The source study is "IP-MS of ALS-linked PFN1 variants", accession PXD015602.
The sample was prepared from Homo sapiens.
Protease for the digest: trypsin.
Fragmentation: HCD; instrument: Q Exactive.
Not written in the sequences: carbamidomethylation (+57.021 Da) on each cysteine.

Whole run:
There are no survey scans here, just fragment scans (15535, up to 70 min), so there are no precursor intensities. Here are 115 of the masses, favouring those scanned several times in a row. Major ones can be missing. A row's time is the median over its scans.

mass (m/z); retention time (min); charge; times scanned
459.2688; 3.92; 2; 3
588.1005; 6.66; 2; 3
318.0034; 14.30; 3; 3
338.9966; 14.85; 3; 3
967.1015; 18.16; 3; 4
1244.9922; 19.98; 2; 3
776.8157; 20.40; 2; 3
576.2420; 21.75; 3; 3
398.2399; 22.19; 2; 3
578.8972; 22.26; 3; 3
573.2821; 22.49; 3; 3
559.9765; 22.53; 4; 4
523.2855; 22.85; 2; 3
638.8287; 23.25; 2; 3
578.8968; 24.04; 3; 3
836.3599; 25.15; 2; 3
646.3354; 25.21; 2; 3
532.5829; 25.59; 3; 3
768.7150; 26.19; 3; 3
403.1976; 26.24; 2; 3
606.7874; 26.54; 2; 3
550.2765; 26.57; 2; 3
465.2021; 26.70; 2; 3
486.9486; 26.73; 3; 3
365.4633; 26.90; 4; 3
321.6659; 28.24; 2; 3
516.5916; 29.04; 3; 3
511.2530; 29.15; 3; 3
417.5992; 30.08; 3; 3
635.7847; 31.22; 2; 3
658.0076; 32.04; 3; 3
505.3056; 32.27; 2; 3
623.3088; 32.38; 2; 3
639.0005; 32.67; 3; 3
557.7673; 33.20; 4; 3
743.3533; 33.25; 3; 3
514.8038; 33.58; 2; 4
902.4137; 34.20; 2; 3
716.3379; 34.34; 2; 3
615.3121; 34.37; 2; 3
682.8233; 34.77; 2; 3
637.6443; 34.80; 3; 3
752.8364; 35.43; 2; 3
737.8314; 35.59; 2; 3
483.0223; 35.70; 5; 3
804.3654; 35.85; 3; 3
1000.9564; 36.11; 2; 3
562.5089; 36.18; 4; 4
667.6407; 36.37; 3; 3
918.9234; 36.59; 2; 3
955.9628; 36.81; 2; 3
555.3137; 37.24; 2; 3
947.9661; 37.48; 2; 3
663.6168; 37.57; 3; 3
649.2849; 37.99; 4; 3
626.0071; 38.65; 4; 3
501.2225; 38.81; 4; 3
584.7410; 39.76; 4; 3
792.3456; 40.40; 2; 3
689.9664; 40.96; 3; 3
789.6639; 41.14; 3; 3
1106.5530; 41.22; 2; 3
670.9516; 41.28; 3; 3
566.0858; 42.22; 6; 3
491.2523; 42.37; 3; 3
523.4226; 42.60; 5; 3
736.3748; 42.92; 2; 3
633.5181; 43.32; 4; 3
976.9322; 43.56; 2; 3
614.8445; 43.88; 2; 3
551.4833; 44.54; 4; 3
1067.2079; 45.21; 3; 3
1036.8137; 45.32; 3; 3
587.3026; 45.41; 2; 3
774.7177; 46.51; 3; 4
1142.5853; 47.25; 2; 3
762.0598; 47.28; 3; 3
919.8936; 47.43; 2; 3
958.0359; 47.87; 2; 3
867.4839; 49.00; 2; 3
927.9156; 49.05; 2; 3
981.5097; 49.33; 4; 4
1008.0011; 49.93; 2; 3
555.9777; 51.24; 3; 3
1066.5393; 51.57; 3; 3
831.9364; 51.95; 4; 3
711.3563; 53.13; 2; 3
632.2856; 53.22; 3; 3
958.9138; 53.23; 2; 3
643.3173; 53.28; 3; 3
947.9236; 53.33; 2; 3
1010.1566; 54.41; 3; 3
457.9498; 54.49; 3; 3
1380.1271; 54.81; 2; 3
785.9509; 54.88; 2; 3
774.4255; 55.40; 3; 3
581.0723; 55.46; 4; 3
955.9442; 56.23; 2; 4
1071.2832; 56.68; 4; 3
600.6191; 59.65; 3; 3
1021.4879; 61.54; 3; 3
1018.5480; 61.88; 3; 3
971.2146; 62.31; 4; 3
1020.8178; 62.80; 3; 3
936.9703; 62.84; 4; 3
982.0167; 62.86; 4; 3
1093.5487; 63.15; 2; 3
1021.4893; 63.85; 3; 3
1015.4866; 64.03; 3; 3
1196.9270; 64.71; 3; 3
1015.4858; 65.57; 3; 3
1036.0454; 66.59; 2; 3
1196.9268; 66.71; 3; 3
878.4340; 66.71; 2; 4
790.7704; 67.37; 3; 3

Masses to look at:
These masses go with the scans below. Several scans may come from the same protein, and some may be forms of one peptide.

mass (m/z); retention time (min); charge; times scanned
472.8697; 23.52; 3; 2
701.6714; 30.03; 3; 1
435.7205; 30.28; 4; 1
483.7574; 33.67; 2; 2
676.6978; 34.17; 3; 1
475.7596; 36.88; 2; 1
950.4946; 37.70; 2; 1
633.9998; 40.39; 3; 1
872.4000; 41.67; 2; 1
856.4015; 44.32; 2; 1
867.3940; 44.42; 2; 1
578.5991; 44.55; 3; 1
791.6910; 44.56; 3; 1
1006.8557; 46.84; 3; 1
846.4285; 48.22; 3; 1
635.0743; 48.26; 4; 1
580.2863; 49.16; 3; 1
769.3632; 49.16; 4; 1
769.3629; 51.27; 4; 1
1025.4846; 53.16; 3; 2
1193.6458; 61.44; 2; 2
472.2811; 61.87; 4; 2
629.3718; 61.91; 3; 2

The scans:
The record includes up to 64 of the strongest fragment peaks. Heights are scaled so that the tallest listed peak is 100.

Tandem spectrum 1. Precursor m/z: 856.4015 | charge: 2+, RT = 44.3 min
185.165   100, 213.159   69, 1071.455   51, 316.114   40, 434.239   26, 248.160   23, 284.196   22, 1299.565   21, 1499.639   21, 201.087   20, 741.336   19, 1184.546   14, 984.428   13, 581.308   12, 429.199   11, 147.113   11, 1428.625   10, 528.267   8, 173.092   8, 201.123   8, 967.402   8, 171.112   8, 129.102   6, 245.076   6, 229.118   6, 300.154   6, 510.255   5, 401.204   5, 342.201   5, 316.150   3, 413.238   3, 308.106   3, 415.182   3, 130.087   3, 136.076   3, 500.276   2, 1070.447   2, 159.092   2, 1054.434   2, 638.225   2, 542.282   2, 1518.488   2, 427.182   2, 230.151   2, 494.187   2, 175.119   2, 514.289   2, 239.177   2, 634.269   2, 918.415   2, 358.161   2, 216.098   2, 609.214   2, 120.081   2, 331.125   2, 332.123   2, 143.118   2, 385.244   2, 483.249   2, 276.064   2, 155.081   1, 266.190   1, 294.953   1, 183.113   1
Assigned peaks: 147.113 y1 +K, 248.160 y2 +T, 434.239 y3 +W, 581.308 y4 +F, 741.336 y5 +C, 984.428 y7 +QD, 1071.455 y8 +S, 1184.546 y9 +L, 1299.565 y10 +D, 1499.639 y12 +AE, 213.159 b2 +LV, 284.196 b3 +A, 413.238 b4 +E, 528.267 b5 +D, 129.102 y1-H2O, 130.087 y1-NH3, 230.151 y2-H2O, 967.402 y7-NH3, 1054.434 y8-NH3, 510.255 b5-H2O, 185.165 a2, 385.244 a4, 143.118 int. VA-CO, 171.112 int. VA, 173.092 int. AE-CO, 183.113 int. LS-H2O, 201.087 int. AE, 201.123 int. LS, 216.098 int. SQ, 229.118 int. DL, 245.076 int. ED, 276.064 int. DC, 300.154 int. VAE, 308.106 int. CF, 316.114 int. AED, 316.150 int. DLS, 331.125 int. SQD, 358.161 int. EDL, 415.182 int. VAED, 429.199 int. AEDL, 494.187 int. CFW, 609.214 int. DCFW, 120.081 Imm-F, 159.092 Imm-W
Ranked matches:
1. LVAEDLSQDCFWTK: 99%
Protein: Protein diaphanous homolog 1 (DIAPH1, O60610)

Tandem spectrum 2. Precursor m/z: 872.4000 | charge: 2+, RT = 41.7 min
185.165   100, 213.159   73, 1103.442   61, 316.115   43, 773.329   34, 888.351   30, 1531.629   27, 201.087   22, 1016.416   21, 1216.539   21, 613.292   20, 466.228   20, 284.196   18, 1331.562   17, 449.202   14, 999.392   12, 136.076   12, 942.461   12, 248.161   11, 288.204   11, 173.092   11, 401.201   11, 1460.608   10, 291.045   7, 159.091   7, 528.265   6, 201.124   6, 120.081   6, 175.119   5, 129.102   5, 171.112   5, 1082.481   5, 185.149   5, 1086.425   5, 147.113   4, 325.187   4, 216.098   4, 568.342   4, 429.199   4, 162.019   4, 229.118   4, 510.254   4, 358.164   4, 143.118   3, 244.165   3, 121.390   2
Against scan 1, this peptide measures about 32.00 Da heavier. Recurring here: scan 1's b2, b3, b5, y1 and y2. Shifted by that mass: scan 1's y3 to 466.228, y4 to 613.292, y5 to 773.329, y7 to 1016.416, y8 to 1103.442.
Assigned peaks: 147.113 y1 +K, 248.161 y2 +T, 466.228 y3 +W[Dioxidation], 613.292 y4 +F, 773.329 y5 +C, 888.351 y6 +D, 1016.416 y7 +Q, 1103.442 y8 +S, 1216.539 y9 +L, 1331.562 y10 +D, 1460.608 y11 +E, 1531.629 y12 +A, 213.159 b2 +LV, 284.196 b3 +A, 528.265 b5 +ED, 129.102 y1-H2O, 449.202 y3-NH3, 999.392 y7-NH3, 1086.425 y8-NH3, 510.254 b5-H2O, 185.165 a2, 143.118 int. VA-CO, 171.112 int. VA, 173.092 int. AE-CO, 201.087 int. AE, 201.124 int. LS, 216.098 int. SQ, 229.118 int. DL, 316.115 int. AED, 429.199 int. AEDL, 120.081 Imm-F, 159.091 Imm-W
Ranked matches:
1. LVAEDLSQDCFW[Dioxidation]TK: 90%
Protein: Protein diaphanous homolog 1 (DIAPH1, O60610)

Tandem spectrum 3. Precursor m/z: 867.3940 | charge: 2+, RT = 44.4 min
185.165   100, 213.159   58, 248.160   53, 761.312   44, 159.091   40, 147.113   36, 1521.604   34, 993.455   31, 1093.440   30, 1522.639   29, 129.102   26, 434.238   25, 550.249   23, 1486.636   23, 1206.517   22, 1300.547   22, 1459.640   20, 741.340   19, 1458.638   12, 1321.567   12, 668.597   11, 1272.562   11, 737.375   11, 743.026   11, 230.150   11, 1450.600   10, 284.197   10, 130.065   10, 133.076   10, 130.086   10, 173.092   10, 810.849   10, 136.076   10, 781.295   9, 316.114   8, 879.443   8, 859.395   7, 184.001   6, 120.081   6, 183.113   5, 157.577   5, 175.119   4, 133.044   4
Relative to scan 1, this peptide measures about 21.98 Da heavier. The peaks in common include that scan's b2, b3, y1, y2, y3 and y5. Moved by the same mass: that scan's y8 to 1093.440, y9 to 1206.517, y10 to 1321.567, y12 to 1521.604.
Assigned peaks: 147.113 y1 +K, 248.160 y2 +T, 434.238 y3 +W, 741.340 y5 +CF, 1093.440 y8 +SQD[Cation:Na], 1206.517 y9 +L, 1321.567 y10 +D, 1450.600 y11 +E, 1521.604 y12 +A, 761.312 y12²⁺, 810.849 y13²⁺ +V, 213.159 b2 +LV, 284.197 b3 +A, 993.455 b9, 1300.547 b11 +CF, 1486.636 b12 +W, 129.102 y1-H2O, 130.086 y1-NH3, 230.150 y2-H2O, 185.165 a2, 1272.562 a11, 1458.638 a12, 316.114 int. AED, 120.081 Imm-F, 133.044 Imm-C(cam), 159.091 Imm-W, 1459.640 a12 iso1
Ranked matches:
1. LVAEDLSQDCFWTK, carrying a sodium ion in place of a proton (+21.982 Da) at an undetermined site: 90%
Protein: Protein diaphanous homolog 1 (DIAPH1, O60610)

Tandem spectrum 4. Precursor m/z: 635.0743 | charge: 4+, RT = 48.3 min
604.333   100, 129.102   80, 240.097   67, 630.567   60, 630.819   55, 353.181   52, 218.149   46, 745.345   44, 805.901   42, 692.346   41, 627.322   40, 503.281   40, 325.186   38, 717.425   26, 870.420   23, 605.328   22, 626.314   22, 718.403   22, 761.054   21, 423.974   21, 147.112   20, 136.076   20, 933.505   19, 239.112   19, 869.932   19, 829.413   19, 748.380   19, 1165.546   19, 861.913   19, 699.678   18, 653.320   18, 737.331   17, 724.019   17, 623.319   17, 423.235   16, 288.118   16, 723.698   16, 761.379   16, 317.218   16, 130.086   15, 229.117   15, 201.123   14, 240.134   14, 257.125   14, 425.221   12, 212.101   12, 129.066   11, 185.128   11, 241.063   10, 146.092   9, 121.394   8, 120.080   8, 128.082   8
Assigned peaks: 147.112 y1 +K, 218.149 y2 +A, 317.218 y3 +V, 503.281 y5 +GE, 604.333 y6 +T, 717.425 y7 +L, 423.235 y8²⁺ +Q, 627.322 y12²⁺, 748.380 y14²⁺ +LE, 805.901 y15²⁺ +D, 869.932 y16²⁺ +Q, 699.678 y19³⁺ +TEK, 761.054 y21³⁺ +IA, 257.125 b2 +QQ, 129.102 y1-H2O, 130.086 y1-NH3, 201.123 y2-NH3, 239.112 b2-H2O, 240.097 b2-NH3, 353.181 b3-NH3, 653.320 b6-H2O, 745.345 b13-NH3²⁺, 630.567 p-H2O⁴⁺, 630.819 p-NH3⁴⁺, 185.128 int. IA, 229.117 int. DL, 288.118 int. TGE
Ranked matches:
1. QQIATEKQDLEAEVSQLTGEVAK plus a sodium ion in place of a proton (+21.982 Da), site not determined: 90%
Protein: Protein diaphanous homolog 1 (DIAPH1, O60610)

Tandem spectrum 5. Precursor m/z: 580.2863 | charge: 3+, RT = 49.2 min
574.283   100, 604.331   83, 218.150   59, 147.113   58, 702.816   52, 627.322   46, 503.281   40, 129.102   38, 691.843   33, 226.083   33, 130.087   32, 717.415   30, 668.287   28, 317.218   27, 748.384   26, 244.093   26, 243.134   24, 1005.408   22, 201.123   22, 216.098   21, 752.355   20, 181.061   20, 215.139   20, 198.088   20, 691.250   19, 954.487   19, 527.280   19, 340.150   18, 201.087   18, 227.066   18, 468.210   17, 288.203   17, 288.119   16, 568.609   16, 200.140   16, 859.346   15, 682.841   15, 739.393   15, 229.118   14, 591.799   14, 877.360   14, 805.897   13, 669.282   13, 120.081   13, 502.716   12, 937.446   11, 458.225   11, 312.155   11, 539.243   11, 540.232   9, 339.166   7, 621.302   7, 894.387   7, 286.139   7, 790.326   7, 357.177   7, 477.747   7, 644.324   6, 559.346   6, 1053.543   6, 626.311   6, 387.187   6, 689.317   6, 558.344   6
Assigned peaks: -
Ranked matches: no peptide assigned

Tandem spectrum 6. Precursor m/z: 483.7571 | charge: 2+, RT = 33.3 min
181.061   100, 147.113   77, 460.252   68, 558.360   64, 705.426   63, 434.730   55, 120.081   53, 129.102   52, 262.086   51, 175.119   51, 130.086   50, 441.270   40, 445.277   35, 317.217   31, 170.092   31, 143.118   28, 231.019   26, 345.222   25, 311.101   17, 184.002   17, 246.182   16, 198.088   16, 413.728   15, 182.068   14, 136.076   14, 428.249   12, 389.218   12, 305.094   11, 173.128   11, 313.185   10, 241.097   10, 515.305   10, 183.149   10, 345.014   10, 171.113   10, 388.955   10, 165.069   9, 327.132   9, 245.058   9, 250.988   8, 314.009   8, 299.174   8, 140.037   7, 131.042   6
Assigned peaks: 147.113 y1 +K, 246.182 y2 +V, 317.217 y3 +A, 445.277 y4 +Q, 558.360 y5 +L, 705.426 y6 +F, 262.086 b2 +NM[Oxidation], 129.102 y1-H2O, 130.086 y1-NH3, 428.249 y4-NH3, 198.088 b2-CH4SO, 245.058 b2-NH3, 299.174 int. QAV, 313.185 int. LQA, 389.218 int. FLQ, 460.252 int. FLQA, 120.081 Imm-F
Ranked matches:
1. NM[Oxidation]FLQAVK: 99%
Protein: Protein diaphanous homolog 1 (DIAPH1, O60610)

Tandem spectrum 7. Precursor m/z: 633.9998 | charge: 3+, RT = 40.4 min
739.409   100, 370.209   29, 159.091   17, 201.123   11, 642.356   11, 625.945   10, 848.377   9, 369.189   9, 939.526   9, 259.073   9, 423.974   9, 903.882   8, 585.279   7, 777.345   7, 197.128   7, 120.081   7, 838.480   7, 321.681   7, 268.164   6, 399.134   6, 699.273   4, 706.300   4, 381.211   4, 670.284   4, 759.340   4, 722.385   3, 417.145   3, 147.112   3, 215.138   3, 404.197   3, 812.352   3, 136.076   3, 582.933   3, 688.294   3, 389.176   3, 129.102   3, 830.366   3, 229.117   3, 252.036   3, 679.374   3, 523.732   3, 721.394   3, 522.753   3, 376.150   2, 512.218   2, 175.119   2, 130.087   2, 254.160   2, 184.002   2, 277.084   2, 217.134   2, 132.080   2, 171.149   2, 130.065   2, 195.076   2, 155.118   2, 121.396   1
Assigned peaks: 175.119 y1 +R, 642.356 y6, 321.681 y6²⁺, 739.409 y7 +P, 370.209 y7²⁺, 838.480 y8 +V, 939.526 y9 +T, 277.084 b2 +EM[Oxidation], 706.300 b7, 777.345 b8 +A, 848.377 b9 +A, 721.394 y7-H2O, 722.385 y7-NH3, 259.073 b2-H2O, 417.145 b4-H2O, 688.294 b7-H2O, 759.340 b8-H2O, 830.366 b9-H2O, 197.128 int. VP, 201.123 int. SL, 215.138 int. IT, 381.211 int. VPPS
Ranked matches:
1. EM[Oxidation]ASLSAAAITVPPSVPSR: 99%
Protein: Protein diaphanous homolog 1 (DIAPH1, O60610)

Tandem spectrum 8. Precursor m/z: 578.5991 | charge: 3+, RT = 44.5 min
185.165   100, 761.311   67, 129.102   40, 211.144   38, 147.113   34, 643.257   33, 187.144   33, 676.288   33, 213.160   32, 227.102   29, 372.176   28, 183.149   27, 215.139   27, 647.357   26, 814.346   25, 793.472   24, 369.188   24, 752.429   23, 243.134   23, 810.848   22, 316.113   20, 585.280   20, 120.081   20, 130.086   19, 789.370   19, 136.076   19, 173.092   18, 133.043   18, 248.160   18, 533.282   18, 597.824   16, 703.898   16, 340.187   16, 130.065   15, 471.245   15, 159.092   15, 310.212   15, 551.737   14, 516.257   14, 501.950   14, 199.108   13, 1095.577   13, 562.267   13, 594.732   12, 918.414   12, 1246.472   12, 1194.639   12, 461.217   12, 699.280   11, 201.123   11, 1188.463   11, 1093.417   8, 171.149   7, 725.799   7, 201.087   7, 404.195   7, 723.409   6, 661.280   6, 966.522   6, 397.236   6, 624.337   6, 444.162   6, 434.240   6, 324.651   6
The same neutral mass as scan 3, in a different charge state and at about the same time. Shared peaks include that scan's b2, y1, y2, y3, y12²⁺ and y13²⁺.
Assigned peaks: 147.113 y1 +K, 248.160 y2 +T, 434.240 y3 +W, 661.280 y10²⁺, 725.799 y11²⁺ +E, 761.311 y12²⁺ +A, 810.848 y13²⁺ +V, 213.160 b2 +LV, 129.102 y1-H2O, 130.086 y1-NH3, 185.165 a2, 316.113 int. AED, 120.081 Imm-F, 133.043 Imm-C(cam), 159.092 Imm-W
Ranked matches:
1. LVAEDLSQDCFWTK and a sodium ion in place of a proton (+21.982 Da), position not fixed by the fragments: 90%
Protein: Protein diaphanous homolog 1 (DIAPH1, O60610)

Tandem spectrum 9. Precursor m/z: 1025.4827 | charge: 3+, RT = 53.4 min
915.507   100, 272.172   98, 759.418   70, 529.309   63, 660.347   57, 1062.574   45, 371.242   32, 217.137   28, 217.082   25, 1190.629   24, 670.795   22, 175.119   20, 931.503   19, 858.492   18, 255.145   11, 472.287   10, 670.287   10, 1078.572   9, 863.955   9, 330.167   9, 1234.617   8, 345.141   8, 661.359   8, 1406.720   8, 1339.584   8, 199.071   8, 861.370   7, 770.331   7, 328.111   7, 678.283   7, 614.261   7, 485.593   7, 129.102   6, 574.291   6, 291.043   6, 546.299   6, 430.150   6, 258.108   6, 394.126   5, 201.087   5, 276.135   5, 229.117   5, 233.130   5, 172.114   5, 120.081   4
Assigned peaks: 175.119 y1 +R, 272.172 y2 +P, 371.242 y3 +V, 472.287 y4 +T, 529.309 y5 +G, 660.347 y6 +M, 759.418 y7 +V, 858.492 y8 +V, 915.507 y9 +G, 1062.574 y10 +F, 1190.629 y11 +Q, 1406.720 y13 +SE, 678.283 b11²⁺, 255.145 y2-NH3, 233.130 a2, 199.071 int. SE-H2O, 201.087 int. AE, 217.082 int. SE, 229.117 int. DL, 258.108 int. EQ, 276.135 int. QF, 330.167 int. LSE, 345.141 int. SEQ, 394.126 int. YDD, 120.081 Imm-F
Ranked matches:
1. M[Oxidation]LSELKDEYDDLAESEQFGVVMGTVPR: 99%
Protein: Protein diaphanous homolog 1 (DIAPH1, O60610)

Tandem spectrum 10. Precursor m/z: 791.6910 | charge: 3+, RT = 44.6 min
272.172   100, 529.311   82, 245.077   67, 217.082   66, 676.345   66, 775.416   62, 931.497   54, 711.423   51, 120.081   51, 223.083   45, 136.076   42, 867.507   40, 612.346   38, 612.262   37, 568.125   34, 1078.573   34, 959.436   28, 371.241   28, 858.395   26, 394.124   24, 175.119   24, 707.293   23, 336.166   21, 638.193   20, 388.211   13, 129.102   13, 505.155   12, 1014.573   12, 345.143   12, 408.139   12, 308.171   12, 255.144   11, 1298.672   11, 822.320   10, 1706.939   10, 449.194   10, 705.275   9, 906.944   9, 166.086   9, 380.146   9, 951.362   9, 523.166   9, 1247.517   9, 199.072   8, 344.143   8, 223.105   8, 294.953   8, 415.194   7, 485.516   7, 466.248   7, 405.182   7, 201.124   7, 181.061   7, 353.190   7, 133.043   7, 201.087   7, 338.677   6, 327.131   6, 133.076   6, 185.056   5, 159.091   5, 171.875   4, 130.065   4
Compared with scan 9, this peptide measures about 701.38 Da lighter. Shared peaks include that scan's y1, y2, y3 and y5.
Assigned peaks: 175.119 y1 +R, 272.172 y2 +P, 371.241 y3 +V, 529.311 y5 +GT, 676.345 y6 +M[Oxidation], 338.677 y6²⁺, 775.416 y7 +V, 388.211 y7²⁺, 931.497 y9 +GV, 466.248 y9²⁺, 1078.573 y10 +F, 245.077 b2 +DE, 408.139 b3 +Y, 523.166 b4 +D, 638.193 b5 +D, 822.320 b7 +LA, 951.362 b8 +E, 255.144 y2-NH3, 612.346 y6-CH4SO, 867.507 y9-CH4SO, 1014.573 y10-CH4SO, 505.155 b4-H2O, 217.082 a2, 380.146 a3, 201.087 int. AE, 201.124 int. TV, 327.131 int. SEQ-H2O, 344.143 int. DDL, 345.143 int. SEQ, 394.124 int. YDD, 405.182 int. VM[Oxidation]GT, 120.081 Imm-F, 136.076 Imm-Y
Ranked matches:
1. DEYDDLAESEQFGVVM[Oxidation]GTVPR: 99%
Protein: Protein diaphanous homolog 1 (DIAPH1, O60610)

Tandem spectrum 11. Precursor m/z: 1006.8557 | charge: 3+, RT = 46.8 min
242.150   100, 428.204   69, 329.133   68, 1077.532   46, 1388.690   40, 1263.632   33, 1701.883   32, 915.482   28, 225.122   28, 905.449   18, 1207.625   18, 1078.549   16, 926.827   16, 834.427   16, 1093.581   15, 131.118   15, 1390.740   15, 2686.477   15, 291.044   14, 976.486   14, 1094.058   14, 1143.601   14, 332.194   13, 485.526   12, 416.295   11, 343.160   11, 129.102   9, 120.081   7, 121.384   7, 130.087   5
Assigned peaks: 416.295 y3 +LRK, 905.449 y7, 976.486 y8 +A, 1077.532 y9 +T, 1263.632 y11 +SV, 1701.883 y15, 915.482 y16²⁺ +K, 1094.058 y19²⁺ +EN[Deamidated]I, 1143.601 y20²⁺ +V, 1207.625 y21²⁺ +Q, 242.150 b2 +LQ, 129.102 y1-H2O, 130.087 y1-NH3, 225.122 b2-NH3, 120.081 Imm-F
Ranked matches:
1. LQFSEQVEN[Deamidated]IKPEIVSVTAACEELRK: 70%
2. LQFSEQVENIKPEIVSVTAACEELRK via the M+1 peak: 10%
3. something else: 20%
Protein: Protein diaphanous homolog 1 (DIAPH1, O60610), if the peptide is right

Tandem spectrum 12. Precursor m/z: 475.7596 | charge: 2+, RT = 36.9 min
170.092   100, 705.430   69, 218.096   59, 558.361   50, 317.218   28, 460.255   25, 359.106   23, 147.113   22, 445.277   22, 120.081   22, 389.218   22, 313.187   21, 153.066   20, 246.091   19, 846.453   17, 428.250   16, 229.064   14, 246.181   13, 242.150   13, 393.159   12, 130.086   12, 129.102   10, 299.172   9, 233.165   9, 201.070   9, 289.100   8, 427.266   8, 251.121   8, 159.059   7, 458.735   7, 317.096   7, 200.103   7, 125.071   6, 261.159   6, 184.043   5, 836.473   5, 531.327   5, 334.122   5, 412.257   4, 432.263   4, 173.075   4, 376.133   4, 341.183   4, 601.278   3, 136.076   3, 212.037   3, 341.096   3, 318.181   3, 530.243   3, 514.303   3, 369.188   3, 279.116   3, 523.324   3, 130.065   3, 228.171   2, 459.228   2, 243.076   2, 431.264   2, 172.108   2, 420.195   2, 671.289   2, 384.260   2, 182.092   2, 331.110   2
Relative to scan 6, the neutral mass is about 16.00 Da lighter. Shared peaks include scan 6's y1, y2, y3, y4, y5 and y6. Shifted by that mass: that scan's b2 to 246.091.
Assigned peaks: 147.113 y1 +K, 246.181 y2 +V, 317.218 y3 +A, 445.277 y4 +Q, 558.361 y5 +L, 705.430 y6 +F, 836.473 y7 +M, 246.091 b2 +NM, 393.159 b3 +F, 129.102 y1-H2O, 130.086 y1-NH3, 228.171 y2-H2O, 427.266 y4-H2O, 428.250 y4-NH3, 229.064 b2-NH3, 376.133 b3-NH3, 218.096 a2, 172.108 int. QA-CO, 200.103 int. QA, 233.165 int. FL-CO, 242.150 int. LQ, 251.121 int. MF-CO, 261.159 int. FL, 279.116 int. MF, 299.172 int. QAV, 313.187 int. LQA, 389.218 int. FLQ, 412.257 int. LQAV, 460.255 int. FLQA, 120.081 Imm-F
Ranked matches:
1. NMFLQAVK: 99%
Protein: Protein diaphanous homolog 1 (DIAPH1, O60610)

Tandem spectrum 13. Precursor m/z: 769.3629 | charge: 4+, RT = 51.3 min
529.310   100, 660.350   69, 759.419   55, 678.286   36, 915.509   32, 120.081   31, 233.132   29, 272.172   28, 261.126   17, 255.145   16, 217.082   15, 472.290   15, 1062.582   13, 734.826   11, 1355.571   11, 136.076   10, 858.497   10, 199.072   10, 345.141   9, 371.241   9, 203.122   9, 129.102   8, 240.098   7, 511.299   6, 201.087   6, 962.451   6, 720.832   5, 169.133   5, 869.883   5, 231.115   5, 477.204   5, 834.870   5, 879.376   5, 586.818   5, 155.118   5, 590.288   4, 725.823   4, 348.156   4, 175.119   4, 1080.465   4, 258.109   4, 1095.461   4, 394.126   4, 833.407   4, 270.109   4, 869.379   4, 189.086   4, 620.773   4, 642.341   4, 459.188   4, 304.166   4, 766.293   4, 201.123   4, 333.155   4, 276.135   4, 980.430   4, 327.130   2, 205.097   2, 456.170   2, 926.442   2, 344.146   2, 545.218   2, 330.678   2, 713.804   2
The same neutral mass as scan 9, at another charge, but 2 min earlier. Shared peaks include that scan's y3, y4, y5, y6, y7, y8, y9 and y10.
Assigned peaks: 175.119 y1 +R, 272.172 y2 +P, 371.241 y3 +V, 472.290 y4 +T, 529.310 y5 +G, 660.350 y6 +M, 330.678 y6²⁺, 759.419 y7 +V, 858.497 y8 +V, 915.509 y9 +G, 1062.582 y10 +F, 261.126 b2 +M[Oxidation]L, 348.156 b3 +S, 477.204 b4 +E, 590.288 b5 +L, 833.407 b7 +KD, 962.451 b8 +E, 620.773 b10²⁺ +YD, 1355.571 b11 +D, 678.286 b11²⁺, 734.826 b12²⁺ +L, 834.870 b14²⁺ +AE, 1080.465 b18²⁺, 255.145 y2-NH3, 511.299 y5-H2O, 642.341 y6-H2O, 586.818 y11-H2O²⁺, 459.188 b4-H2O, 725.823 b12-H2O²⁺, 869.379 b15-H2O²⁺, 869.883 b15-NH3²⁺, 233.132 a2, 189.086 int. SE-CO, 199.072 int. SE-H2O, 201.087 int. AE, 201.123 int. LS, 203.122 int. VM-CO, 205.097 int. FG, 217.082 int. SE, 231.115 int. VM, 240.098 int. EQ-H2O, 258.109 int. EQ, 276.135 int. QF, 304.166 int. FGV, 327.130 int. SEQ-H2O, 333.155 int. QFG, 344.146 int. DDL, 345.141 int. SEQ, 394.126 int. YDD, 120.081 Imm-F, 136.076 Imm-Y
Ranked matches:
1. M[Oxidation]LSELKDEYDDLAESEQFGVVMGTVPR: 99%
Protein: Protein diaphanous homolog 1 (DIAPH1, O60610)

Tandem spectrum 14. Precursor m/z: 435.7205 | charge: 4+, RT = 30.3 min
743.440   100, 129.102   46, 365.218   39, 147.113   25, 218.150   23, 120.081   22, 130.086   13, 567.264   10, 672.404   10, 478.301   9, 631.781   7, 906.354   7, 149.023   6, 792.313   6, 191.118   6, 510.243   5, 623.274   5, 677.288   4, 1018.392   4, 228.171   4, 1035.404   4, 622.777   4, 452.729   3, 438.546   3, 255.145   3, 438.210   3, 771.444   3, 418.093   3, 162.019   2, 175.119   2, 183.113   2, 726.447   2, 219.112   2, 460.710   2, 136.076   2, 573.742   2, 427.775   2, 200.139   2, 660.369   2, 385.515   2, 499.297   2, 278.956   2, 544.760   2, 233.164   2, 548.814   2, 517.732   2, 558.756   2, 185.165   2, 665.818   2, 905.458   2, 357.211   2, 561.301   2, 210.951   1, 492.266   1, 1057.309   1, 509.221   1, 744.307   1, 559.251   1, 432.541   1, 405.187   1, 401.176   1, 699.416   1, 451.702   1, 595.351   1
Assigned peaks: 147.113 y1 +K, 218.150 y2 +A, 365.218 y3 +F, 183.113 y3²⁺, 478.301 y4 +L, 228.171 b2 +VK, 357.211 b3 +E, 452.729 b7²⁺, 510.243 b8²⁺ +N[Deamidated], 567.264 b9²⁺ +N, 631.781 b10²⁺ +E, 129.102 y1-H2O, 130.086 y1-NH3, 200.139 y2-H2O, 558.756 b9-NH3²⁺, 622.777 b10-H2O²⁺, 623.274 b10-NH3²⁺, 191.118 int. FA-CO, 219.112 int. FA, 401.176 int. EDR, 120.081 Imm-F
Ranked matches:
1. VKEDRFEN[Deamidated]NELFAK: 95%
Protein: Protein diaphanous homolog 1 (DIAPH1, O60610)

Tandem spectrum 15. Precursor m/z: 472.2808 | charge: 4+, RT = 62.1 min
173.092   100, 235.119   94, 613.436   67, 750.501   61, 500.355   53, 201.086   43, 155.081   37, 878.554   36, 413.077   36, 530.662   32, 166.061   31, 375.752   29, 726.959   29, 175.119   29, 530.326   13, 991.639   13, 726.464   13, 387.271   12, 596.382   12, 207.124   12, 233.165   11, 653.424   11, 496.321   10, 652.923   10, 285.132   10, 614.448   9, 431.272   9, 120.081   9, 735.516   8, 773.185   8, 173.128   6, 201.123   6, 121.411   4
Assigned peaks: 175.119 y1 +R, 387.271 y3 +LV, 500.355 y4 +L, 613.436 y5 +L, 750.501 y6 +H, 375.752 y6²⁺, 878.554 y7 +Q, 991.639 y8 +L, 496.321 y8²⁺, 596.382 y10²⁺ +SI, 652.923 y11²⁺ +L, 726.464 y12²⁺ +F, 530.326 y13³⁺ +H, 201.086 b2 +AE, 431.272 y7-NH3²⁺, 173.092 a2, 173.128 int. LS-CO, 201.123 int. LS, 207.124 int. PH-CO, 235.119 int. PH, 285.132 int. HF, 120.081 Imm-F, 653.424 y11²⁺ iso1
Ranked matches:
1. AEPHFLSILQHLLLVR: 99%
Protein: Protein diaphanous homolog 1 (DIAPH1, O60610)

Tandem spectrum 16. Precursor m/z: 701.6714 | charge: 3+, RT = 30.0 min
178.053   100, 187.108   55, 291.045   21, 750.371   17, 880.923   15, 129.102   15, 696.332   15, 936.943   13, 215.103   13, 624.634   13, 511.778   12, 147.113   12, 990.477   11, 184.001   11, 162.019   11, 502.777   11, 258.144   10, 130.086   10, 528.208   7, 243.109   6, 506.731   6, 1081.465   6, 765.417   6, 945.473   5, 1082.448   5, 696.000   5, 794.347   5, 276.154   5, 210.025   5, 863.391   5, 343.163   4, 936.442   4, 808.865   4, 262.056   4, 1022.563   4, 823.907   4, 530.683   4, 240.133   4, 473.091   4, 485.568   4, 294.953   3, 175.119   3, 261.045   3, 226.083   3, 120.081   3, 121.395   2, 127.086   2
Assigned peaks: 147.113 y1 +K, 276.154 y2 +E, 765.417 y6, 1022.563 y8 +EK, 511.778 y8²⁺, 750.371 y13²⁺, 823.907 y14²⁺ +F, 880.923 y15²⁺ +N, 215.103 b2 +DV, 343.163 b3 +Q, 1081.465 b10, 129.102 y1-H2O, 130.086 y1-NH3, 258.144 y2-H2O, 502.777 y8-H2O²⁺, 936.442 y16-NH3²⁺, 187.108 a2, 696.000 p-NH3³⁺, 240.133 int. PAA, 120.081 Imm-F
Ranked matches:
1. DVQNFPAATDEKDKFVEK and a sodium ion in place of a proton (+21.982 Da), position not fixed by the fragments: 40%
2. something else: 60%
Protein: Protein diaphanous homolog 1 (DIAPH1, O60610), if the peptide is right

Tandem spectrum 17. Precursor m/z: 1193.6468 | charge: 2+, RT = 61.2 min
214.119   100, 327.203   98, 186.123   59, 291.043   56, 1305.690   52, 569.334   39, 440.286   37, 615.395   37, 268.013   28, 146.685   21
Assigned peaks: 214.119 b2 +NV, 327.203 b3 +I, 440.286 b4 +L, 569.334 b5 +E, 186.123 a2
Ranked matches:
1. NVILEVNEAVLTESM[Oxidation]IQNLIK: 90%
Protein: Protein diaphanous homolog 1 (DIAPH1, O60610)

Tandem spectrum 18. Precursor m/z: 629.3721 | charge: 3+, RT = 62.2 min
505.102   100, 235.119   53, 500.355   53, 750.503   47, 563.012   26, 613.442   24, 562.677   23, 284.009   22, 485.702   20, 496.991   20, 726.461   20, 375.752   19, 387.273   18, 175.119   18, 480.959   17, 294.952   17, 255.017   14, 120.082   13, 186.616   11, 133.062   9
The same neutral mass as scan 15, at another charge and at about the same time. Shared peaks include scan 15's y1, y3, y4, y5, y6, y6²⁺ and y12²⁺.
Assigned peaks: 175.119 y1 +R, 387.273 y3 +LV, 500.355 y4 +L, 613.442 y5 +L, 750.503 y6 +H, 375.752 y6²⁺, 726.461 y12²⁺, 562.677 y14³⁺ +PH, 120.082 Imm-F, 563.012 y14³⁺ iso1
Ranked matches:
1. AEPHFLSILQHLLLVR: 90%
Protein: Protein diaphanous homolog 1 (DIAPH1, O60610)

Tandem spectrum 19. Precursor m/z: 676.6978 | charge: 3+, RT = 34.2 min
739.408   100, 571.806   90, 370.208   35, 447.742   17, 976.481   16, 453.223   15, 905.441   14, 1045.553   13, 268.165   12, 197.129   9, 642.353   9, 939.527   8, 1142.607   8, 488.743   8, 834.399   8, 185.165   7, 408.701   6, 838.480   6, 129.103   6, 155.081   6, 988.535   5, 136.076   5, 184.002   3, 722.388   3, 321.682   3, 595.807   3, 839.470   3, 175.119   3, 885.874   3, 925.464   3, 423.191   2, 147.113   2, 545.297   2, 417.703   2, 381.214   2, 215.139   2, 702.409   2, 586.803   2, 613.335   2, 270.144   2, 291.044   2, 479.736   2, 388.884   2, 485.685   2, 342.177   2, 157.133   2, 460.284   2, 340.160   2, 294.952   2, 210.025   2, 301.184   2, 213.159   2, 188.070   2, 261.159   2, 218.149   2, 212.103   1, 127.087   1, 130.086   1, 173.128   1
Relative to scan 7, this peptide measures about 128.09 Da heavier. Shared peaks include that scan's y1, y6, y6²⁺, y7, y7²⁺, y8 and y9. Moved by the same mass: that scan's b7 to 834.399 (b8 here), b8 to 905.441 (b9 here), b9 to 976.481 (b10 here).
Assigned peaks: 175.119 y1 +R, 545.297 y5, 642.353 y6 +P, 321.682 y6²⁺, 739.408 y7 +P, 370.208 y7²⁺, 838.480 y8 +V, 939.527 y9 +T, 834.399 b8, 417.703 b8²⁺, 905.441 b9 +A, 453.223 b9²⁺, 976.481 b10 +A, 488.743 b10²⁺, 595.807 b12²⁺ +IT, 342.177 y3-NH3, 722.388 y7-NH3, 408.701 b8-H2O²⁺, 479.736 b10-H2O²⁺, 586.803 b12-H2O²⁺, 197.129 int. VP, 215.139 int. IT, 381.214 int. VPPS
Ranked matches:
1. KEM[Oxidation]ASLSAAAITVPPSVPSR: 90%
Protein: Protein diaphanous homolog 1 (DIAPH1, O60610)

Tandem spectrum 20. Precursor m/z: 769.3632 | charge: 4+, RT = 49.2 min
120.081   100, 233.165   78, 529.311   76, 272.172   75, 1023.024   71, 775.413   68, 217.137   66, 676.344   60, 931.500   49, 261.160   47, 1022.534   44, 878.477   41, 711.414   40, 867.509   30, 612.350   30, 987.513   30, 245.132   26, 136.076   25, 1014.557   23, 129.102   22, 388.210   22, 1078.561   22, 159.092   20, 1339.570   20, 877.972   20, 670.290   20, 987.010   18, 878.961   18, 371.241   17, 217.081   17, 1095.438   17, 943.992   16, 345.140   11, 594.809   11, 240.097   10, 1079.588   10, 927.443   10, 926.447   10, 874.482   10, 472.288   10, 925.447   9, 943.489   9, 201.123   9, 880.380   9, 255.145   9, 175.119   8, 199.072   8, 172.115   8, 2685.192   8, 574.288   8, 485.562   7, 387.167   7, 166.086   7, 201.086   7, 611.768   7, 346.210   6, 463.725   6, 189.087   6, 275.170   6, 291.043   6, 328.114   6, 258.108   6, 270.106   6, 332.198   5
The same precursor as scan 13, but 2 min earlier. A modification may sit on another residue here, which would move the fragments between the two sites. Recurring here: scan 13's y1, y2, y3, y4 and y5.
Assigned peaks: 175.119 y1 +R, 272.172 y2 +P, 371.241 y3 +V, 472.288 y4 +T, 529.311 y5 +G, 676.344 y6 +M[Oxidation], 775.413 y7 +V, 388.210 y7²⁺, 874.482 y8 +V, 931.500 y9 +G, 1078.561 y10 +F, 245.132 b2 +ML, 574.288 b5 +SEL, 1339.570 b11, 670.290 b11²⁺, 255.145 y2-NH3, 612.350 y6-CH4SO, 711.414 y7-CH4SO, 867.509 y9-CH4SO, 594.809 y11-H2O²⁺, 217.137 a2, 189.087 int. SE-CO, 199.072 int. SE-H2O, 201.086 int. AE, 201.123 int. LS, 217.081 int. SE, 240.097 int. EQ-H2O, 258.108 int. EQ, 345.140 int. SEQ, 120.081 Imm-F, 136.076 Imm-Y
Ranked matches:
1. MLSELKDEYDDLAESEQFGVVM[Oxidation]GTVPR: 99%
Protein: Protein diaphanous homolog 1 (DIAPH1, O60610)

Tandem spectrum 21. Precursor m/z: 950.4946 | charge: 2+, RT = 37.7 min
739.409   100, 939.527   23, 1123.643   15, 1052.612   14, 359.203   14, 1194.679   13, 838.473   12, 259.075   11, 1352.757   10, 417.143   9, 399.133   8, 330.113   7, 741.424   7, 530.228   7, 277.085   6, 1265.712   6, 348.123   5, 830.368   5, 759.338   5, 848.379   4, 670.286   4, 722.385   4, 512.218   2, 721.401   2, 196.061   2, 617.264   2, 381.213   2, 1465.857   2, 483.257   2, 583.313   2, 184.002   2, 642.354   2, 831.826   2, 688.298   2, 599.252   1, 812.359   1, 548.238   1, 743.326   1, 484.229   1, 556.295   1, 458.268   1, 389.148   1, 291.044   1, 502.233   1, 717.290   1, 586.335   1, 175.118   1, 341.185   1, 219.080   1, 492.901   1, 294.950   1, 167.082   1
The same neutral mass as scan 7, in a different charge state, but 3 min earlier. Shared peaks include scan 7's b2, b9, y1, y6, y7, y8 and y9.
Assigned peaks: 175.118 y1 +R, 359.203 y3 +PS, 458.268 y4 +V, 642.354 y6 +PS, 739.409 y7 +P, 838.473 y8 +V, 939.527 y9 +T, 1052.612 y10 +I, 1123.643 y11 +A, 1194.679 y12 +A, 1265.712 y13 +A, 1352.757 y14 +S, 1465.857 y15 +L, 277.085 b2 +EM[Oxidation], 348.123 b3 +A, 548.238 b5 +SL, 848.379 b9, 721.401 y7-H2O, 722.385 y7-NH3, 259.075 b2-H2O, 330.113 b3-H2O, 417.143 b4-H2O, 530.228 b5-H2O, 617.264 b6-H2O, 688.298 b7-H2O, 759.338 b8-H2O, 830.368 b9-H2O, 219.080 int. M[Oxidation]A, 381.213 int. VPPS
Ranked matches:
1. EM[Oxidation]ASLSAAAITVPPSVPSR: 99%
Protein: Protein diaphanous homolog 1 (DIAPH1, O60610)

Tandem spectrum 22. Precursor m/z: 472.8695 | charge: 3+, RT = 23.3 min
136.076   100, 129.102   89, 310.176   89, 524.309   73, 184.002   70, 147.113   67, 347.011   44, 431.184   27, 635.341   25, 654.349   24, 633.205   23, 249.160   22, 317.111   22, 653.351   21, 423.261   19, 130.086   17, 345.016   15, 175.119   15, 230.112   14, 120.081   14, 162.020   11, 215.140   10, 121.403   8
Assigned peaks: 147.113 y1 +K, 310.176 y2 +Y, 423.261 y3 +L, 524.309 y4 +T, 653.351 y5 +E, 317.111 b5²⁺, 129.102 y1-H2O, 130.086 y1-NH3, 635.341 y5-H2O, 215.140 int. TL, 136.076 Imm-Y
Ranked matches:
1. M[Oxidation]M[Oxidation]HSNMETLYK: 90%
Protein: Protein diaphanous homolog 1 (DIAPH1, O60610)

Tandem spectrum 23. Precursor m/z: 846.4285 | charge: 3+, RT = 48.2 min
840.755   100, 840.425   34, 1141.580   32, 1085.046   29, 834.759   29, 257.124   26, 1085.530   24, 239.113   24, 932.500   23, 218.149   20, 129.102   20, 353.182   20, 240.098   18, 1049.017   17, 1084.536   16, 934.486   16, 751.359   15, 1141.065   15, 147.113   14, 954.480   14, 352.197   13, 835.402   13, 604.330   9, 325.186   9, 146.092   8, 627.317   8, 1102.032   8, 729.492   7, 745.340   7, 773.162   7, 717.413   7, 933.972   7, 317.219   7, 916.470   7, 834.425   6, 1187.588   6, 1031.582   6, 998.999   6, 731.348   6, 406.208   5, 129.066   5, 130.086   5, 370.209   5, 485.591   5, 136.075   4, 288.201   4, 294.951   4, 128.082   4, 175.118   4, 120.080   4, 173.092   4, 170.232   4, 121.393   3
Same neutral mass as scan 4, at another charge and at about the same time. The peaks in common include scan 4's b2, y1, y2, y3, y6, y7 and y12²⁺.
Assigned peaks: 147.113 y1 +K, 218.149 y2 +A, 317.219 y3 +V, 604.330 y6 +TGE, 717.413 y7 +L, 932.500 y9 +SQ, 627.317 y12²⁺ +AE[Cation:Na]V, 933.972 y17²⁺, 1049.017 y19²⁺ +TE, 1084.536 y20²⁺ +A, 257.124 b2 +QQ, 370.209 b3 +I, 129.102 y1-H2O, 130.086 y1-NH3, 239.113 b2-H2O, 240.098 b2-NH3, 352.197 b3-H2O, 353.182 b3-NH3, 745.340 b13-NH3²⁺, 1102.032 b20-H2O²⁺, 840.425 p-H2O³⁺, 840.755 p-NH3³⁺, 173.092 int. AT, 1085.046 y20²⁺ iso1
Ranked matches:
1. QQIATEKQDLEAEVSQLTGEVAK + a sodium ion in place of a proton (+21.982 Da) (site open): 90%
Protein: Protein diaphanous homolog 1 (DIAPH1, O60610)

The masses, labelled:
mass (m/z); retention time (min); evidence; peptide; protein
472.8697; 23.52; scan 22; M[Oxidation]M[Oxidation]HSNMETLYK; DIAPH1
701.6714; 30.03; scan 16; DVQNFPAATDEKDKFVEK with a sodium ion in place of a proton (+21.982 Da) (unlocalised) (only a guess); DIAPH1, if the peptide is right
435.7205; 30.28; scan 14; VKEDRFEN[Deamidated]NELFAK; DIAPH1
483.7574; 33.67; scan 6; NM[Oxidation]FLQAVK; DIAPH1
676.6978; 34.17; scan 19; KEM[Oxidation]ASLSAAAITVPPSVPSR; DIAPH1
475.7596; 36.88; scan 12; NMFLQAVK; DIAPH1
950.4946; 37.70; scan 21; EM[Oxidation]ASLSAAAITVPPSVPSR; DIAPH1
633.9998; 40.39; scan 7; EM[Oxidation]ASLSAAAITVPPSVPSR; DIAPH1
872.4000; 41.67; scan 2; LVAEDLSQDCFW[Dioxidation]TK; DIAPH1
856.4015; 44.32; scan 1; LVAEDLSQDCFWTK; DIAPH1
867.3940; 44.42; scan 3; LVAEDLSQDCFWTK and a sodium ion in place of a proton (+21.982 Da), position not fixed by the fragments; DIAPH1
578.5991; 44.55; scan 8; LVAEDLSQDCFWTK with a sodium ion in place of a proton (+21.982 Da); the site is not settled; DIAPH1
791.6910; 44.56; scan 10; DEYDDLAESEQFGVVM[Oxidation]GTVPR; DIAPH1
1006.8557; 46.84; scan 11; LQFSEQVEN[Deamidated]IKPEIVSVTAACEELRK (uncertain); DIAPH1, if the peptide is right
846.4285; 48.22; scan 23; QQIATEKQDLEAEVSQLTGEVAK with a sodium ion in place of a proton (+21.982 Da) (unlocalised); DIAPH1
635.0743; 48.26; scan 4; QQIATEKQDLEAEVSQLTGEVAK, carrying a sodium ion in place of a proton (+21.982 Da) at an undetermined site; DIAPH1
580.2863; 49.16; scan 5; no label; -
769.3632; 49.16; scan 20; MLSELKDEYDDLAESEQFGVVM[Oxidation]GTVPR; DIAPH1
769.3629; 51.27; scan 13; M[Oxidation]LSELKDEYDDLAESEQFGVVMGTVPR; DIAPH1
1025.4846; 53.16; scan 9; M[Oxidation]LSELKDEYDDLAESEQFGVVMGTVPR; DIAPH1
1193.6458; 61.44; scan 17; NVILEVNEAVLTESM[Oxidation]IQNLIK; DIAPH1
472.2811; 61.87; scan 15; AEPHFLSILQHLLLVR; DIAPH1
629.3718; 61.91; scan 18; AEPHFLSILQHLLLVR; DIAPH1

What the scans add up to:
- Scans 1, 2, 3, 4, 6, 7, 8, 9, 10, 12, 13, 14, 15, 17, 18, 19, 20, 21, 22 and 23: 11 peptides of Protein diaphanous homolog 1 (DIAPH1, O60610). These scans cover residues 406-421, 528-550, 560-579, 787-814, 876-896, 906-932, 1106-1116 and 1143-1150 of its 1272 residues. Scans 11 and 16 may belong here too.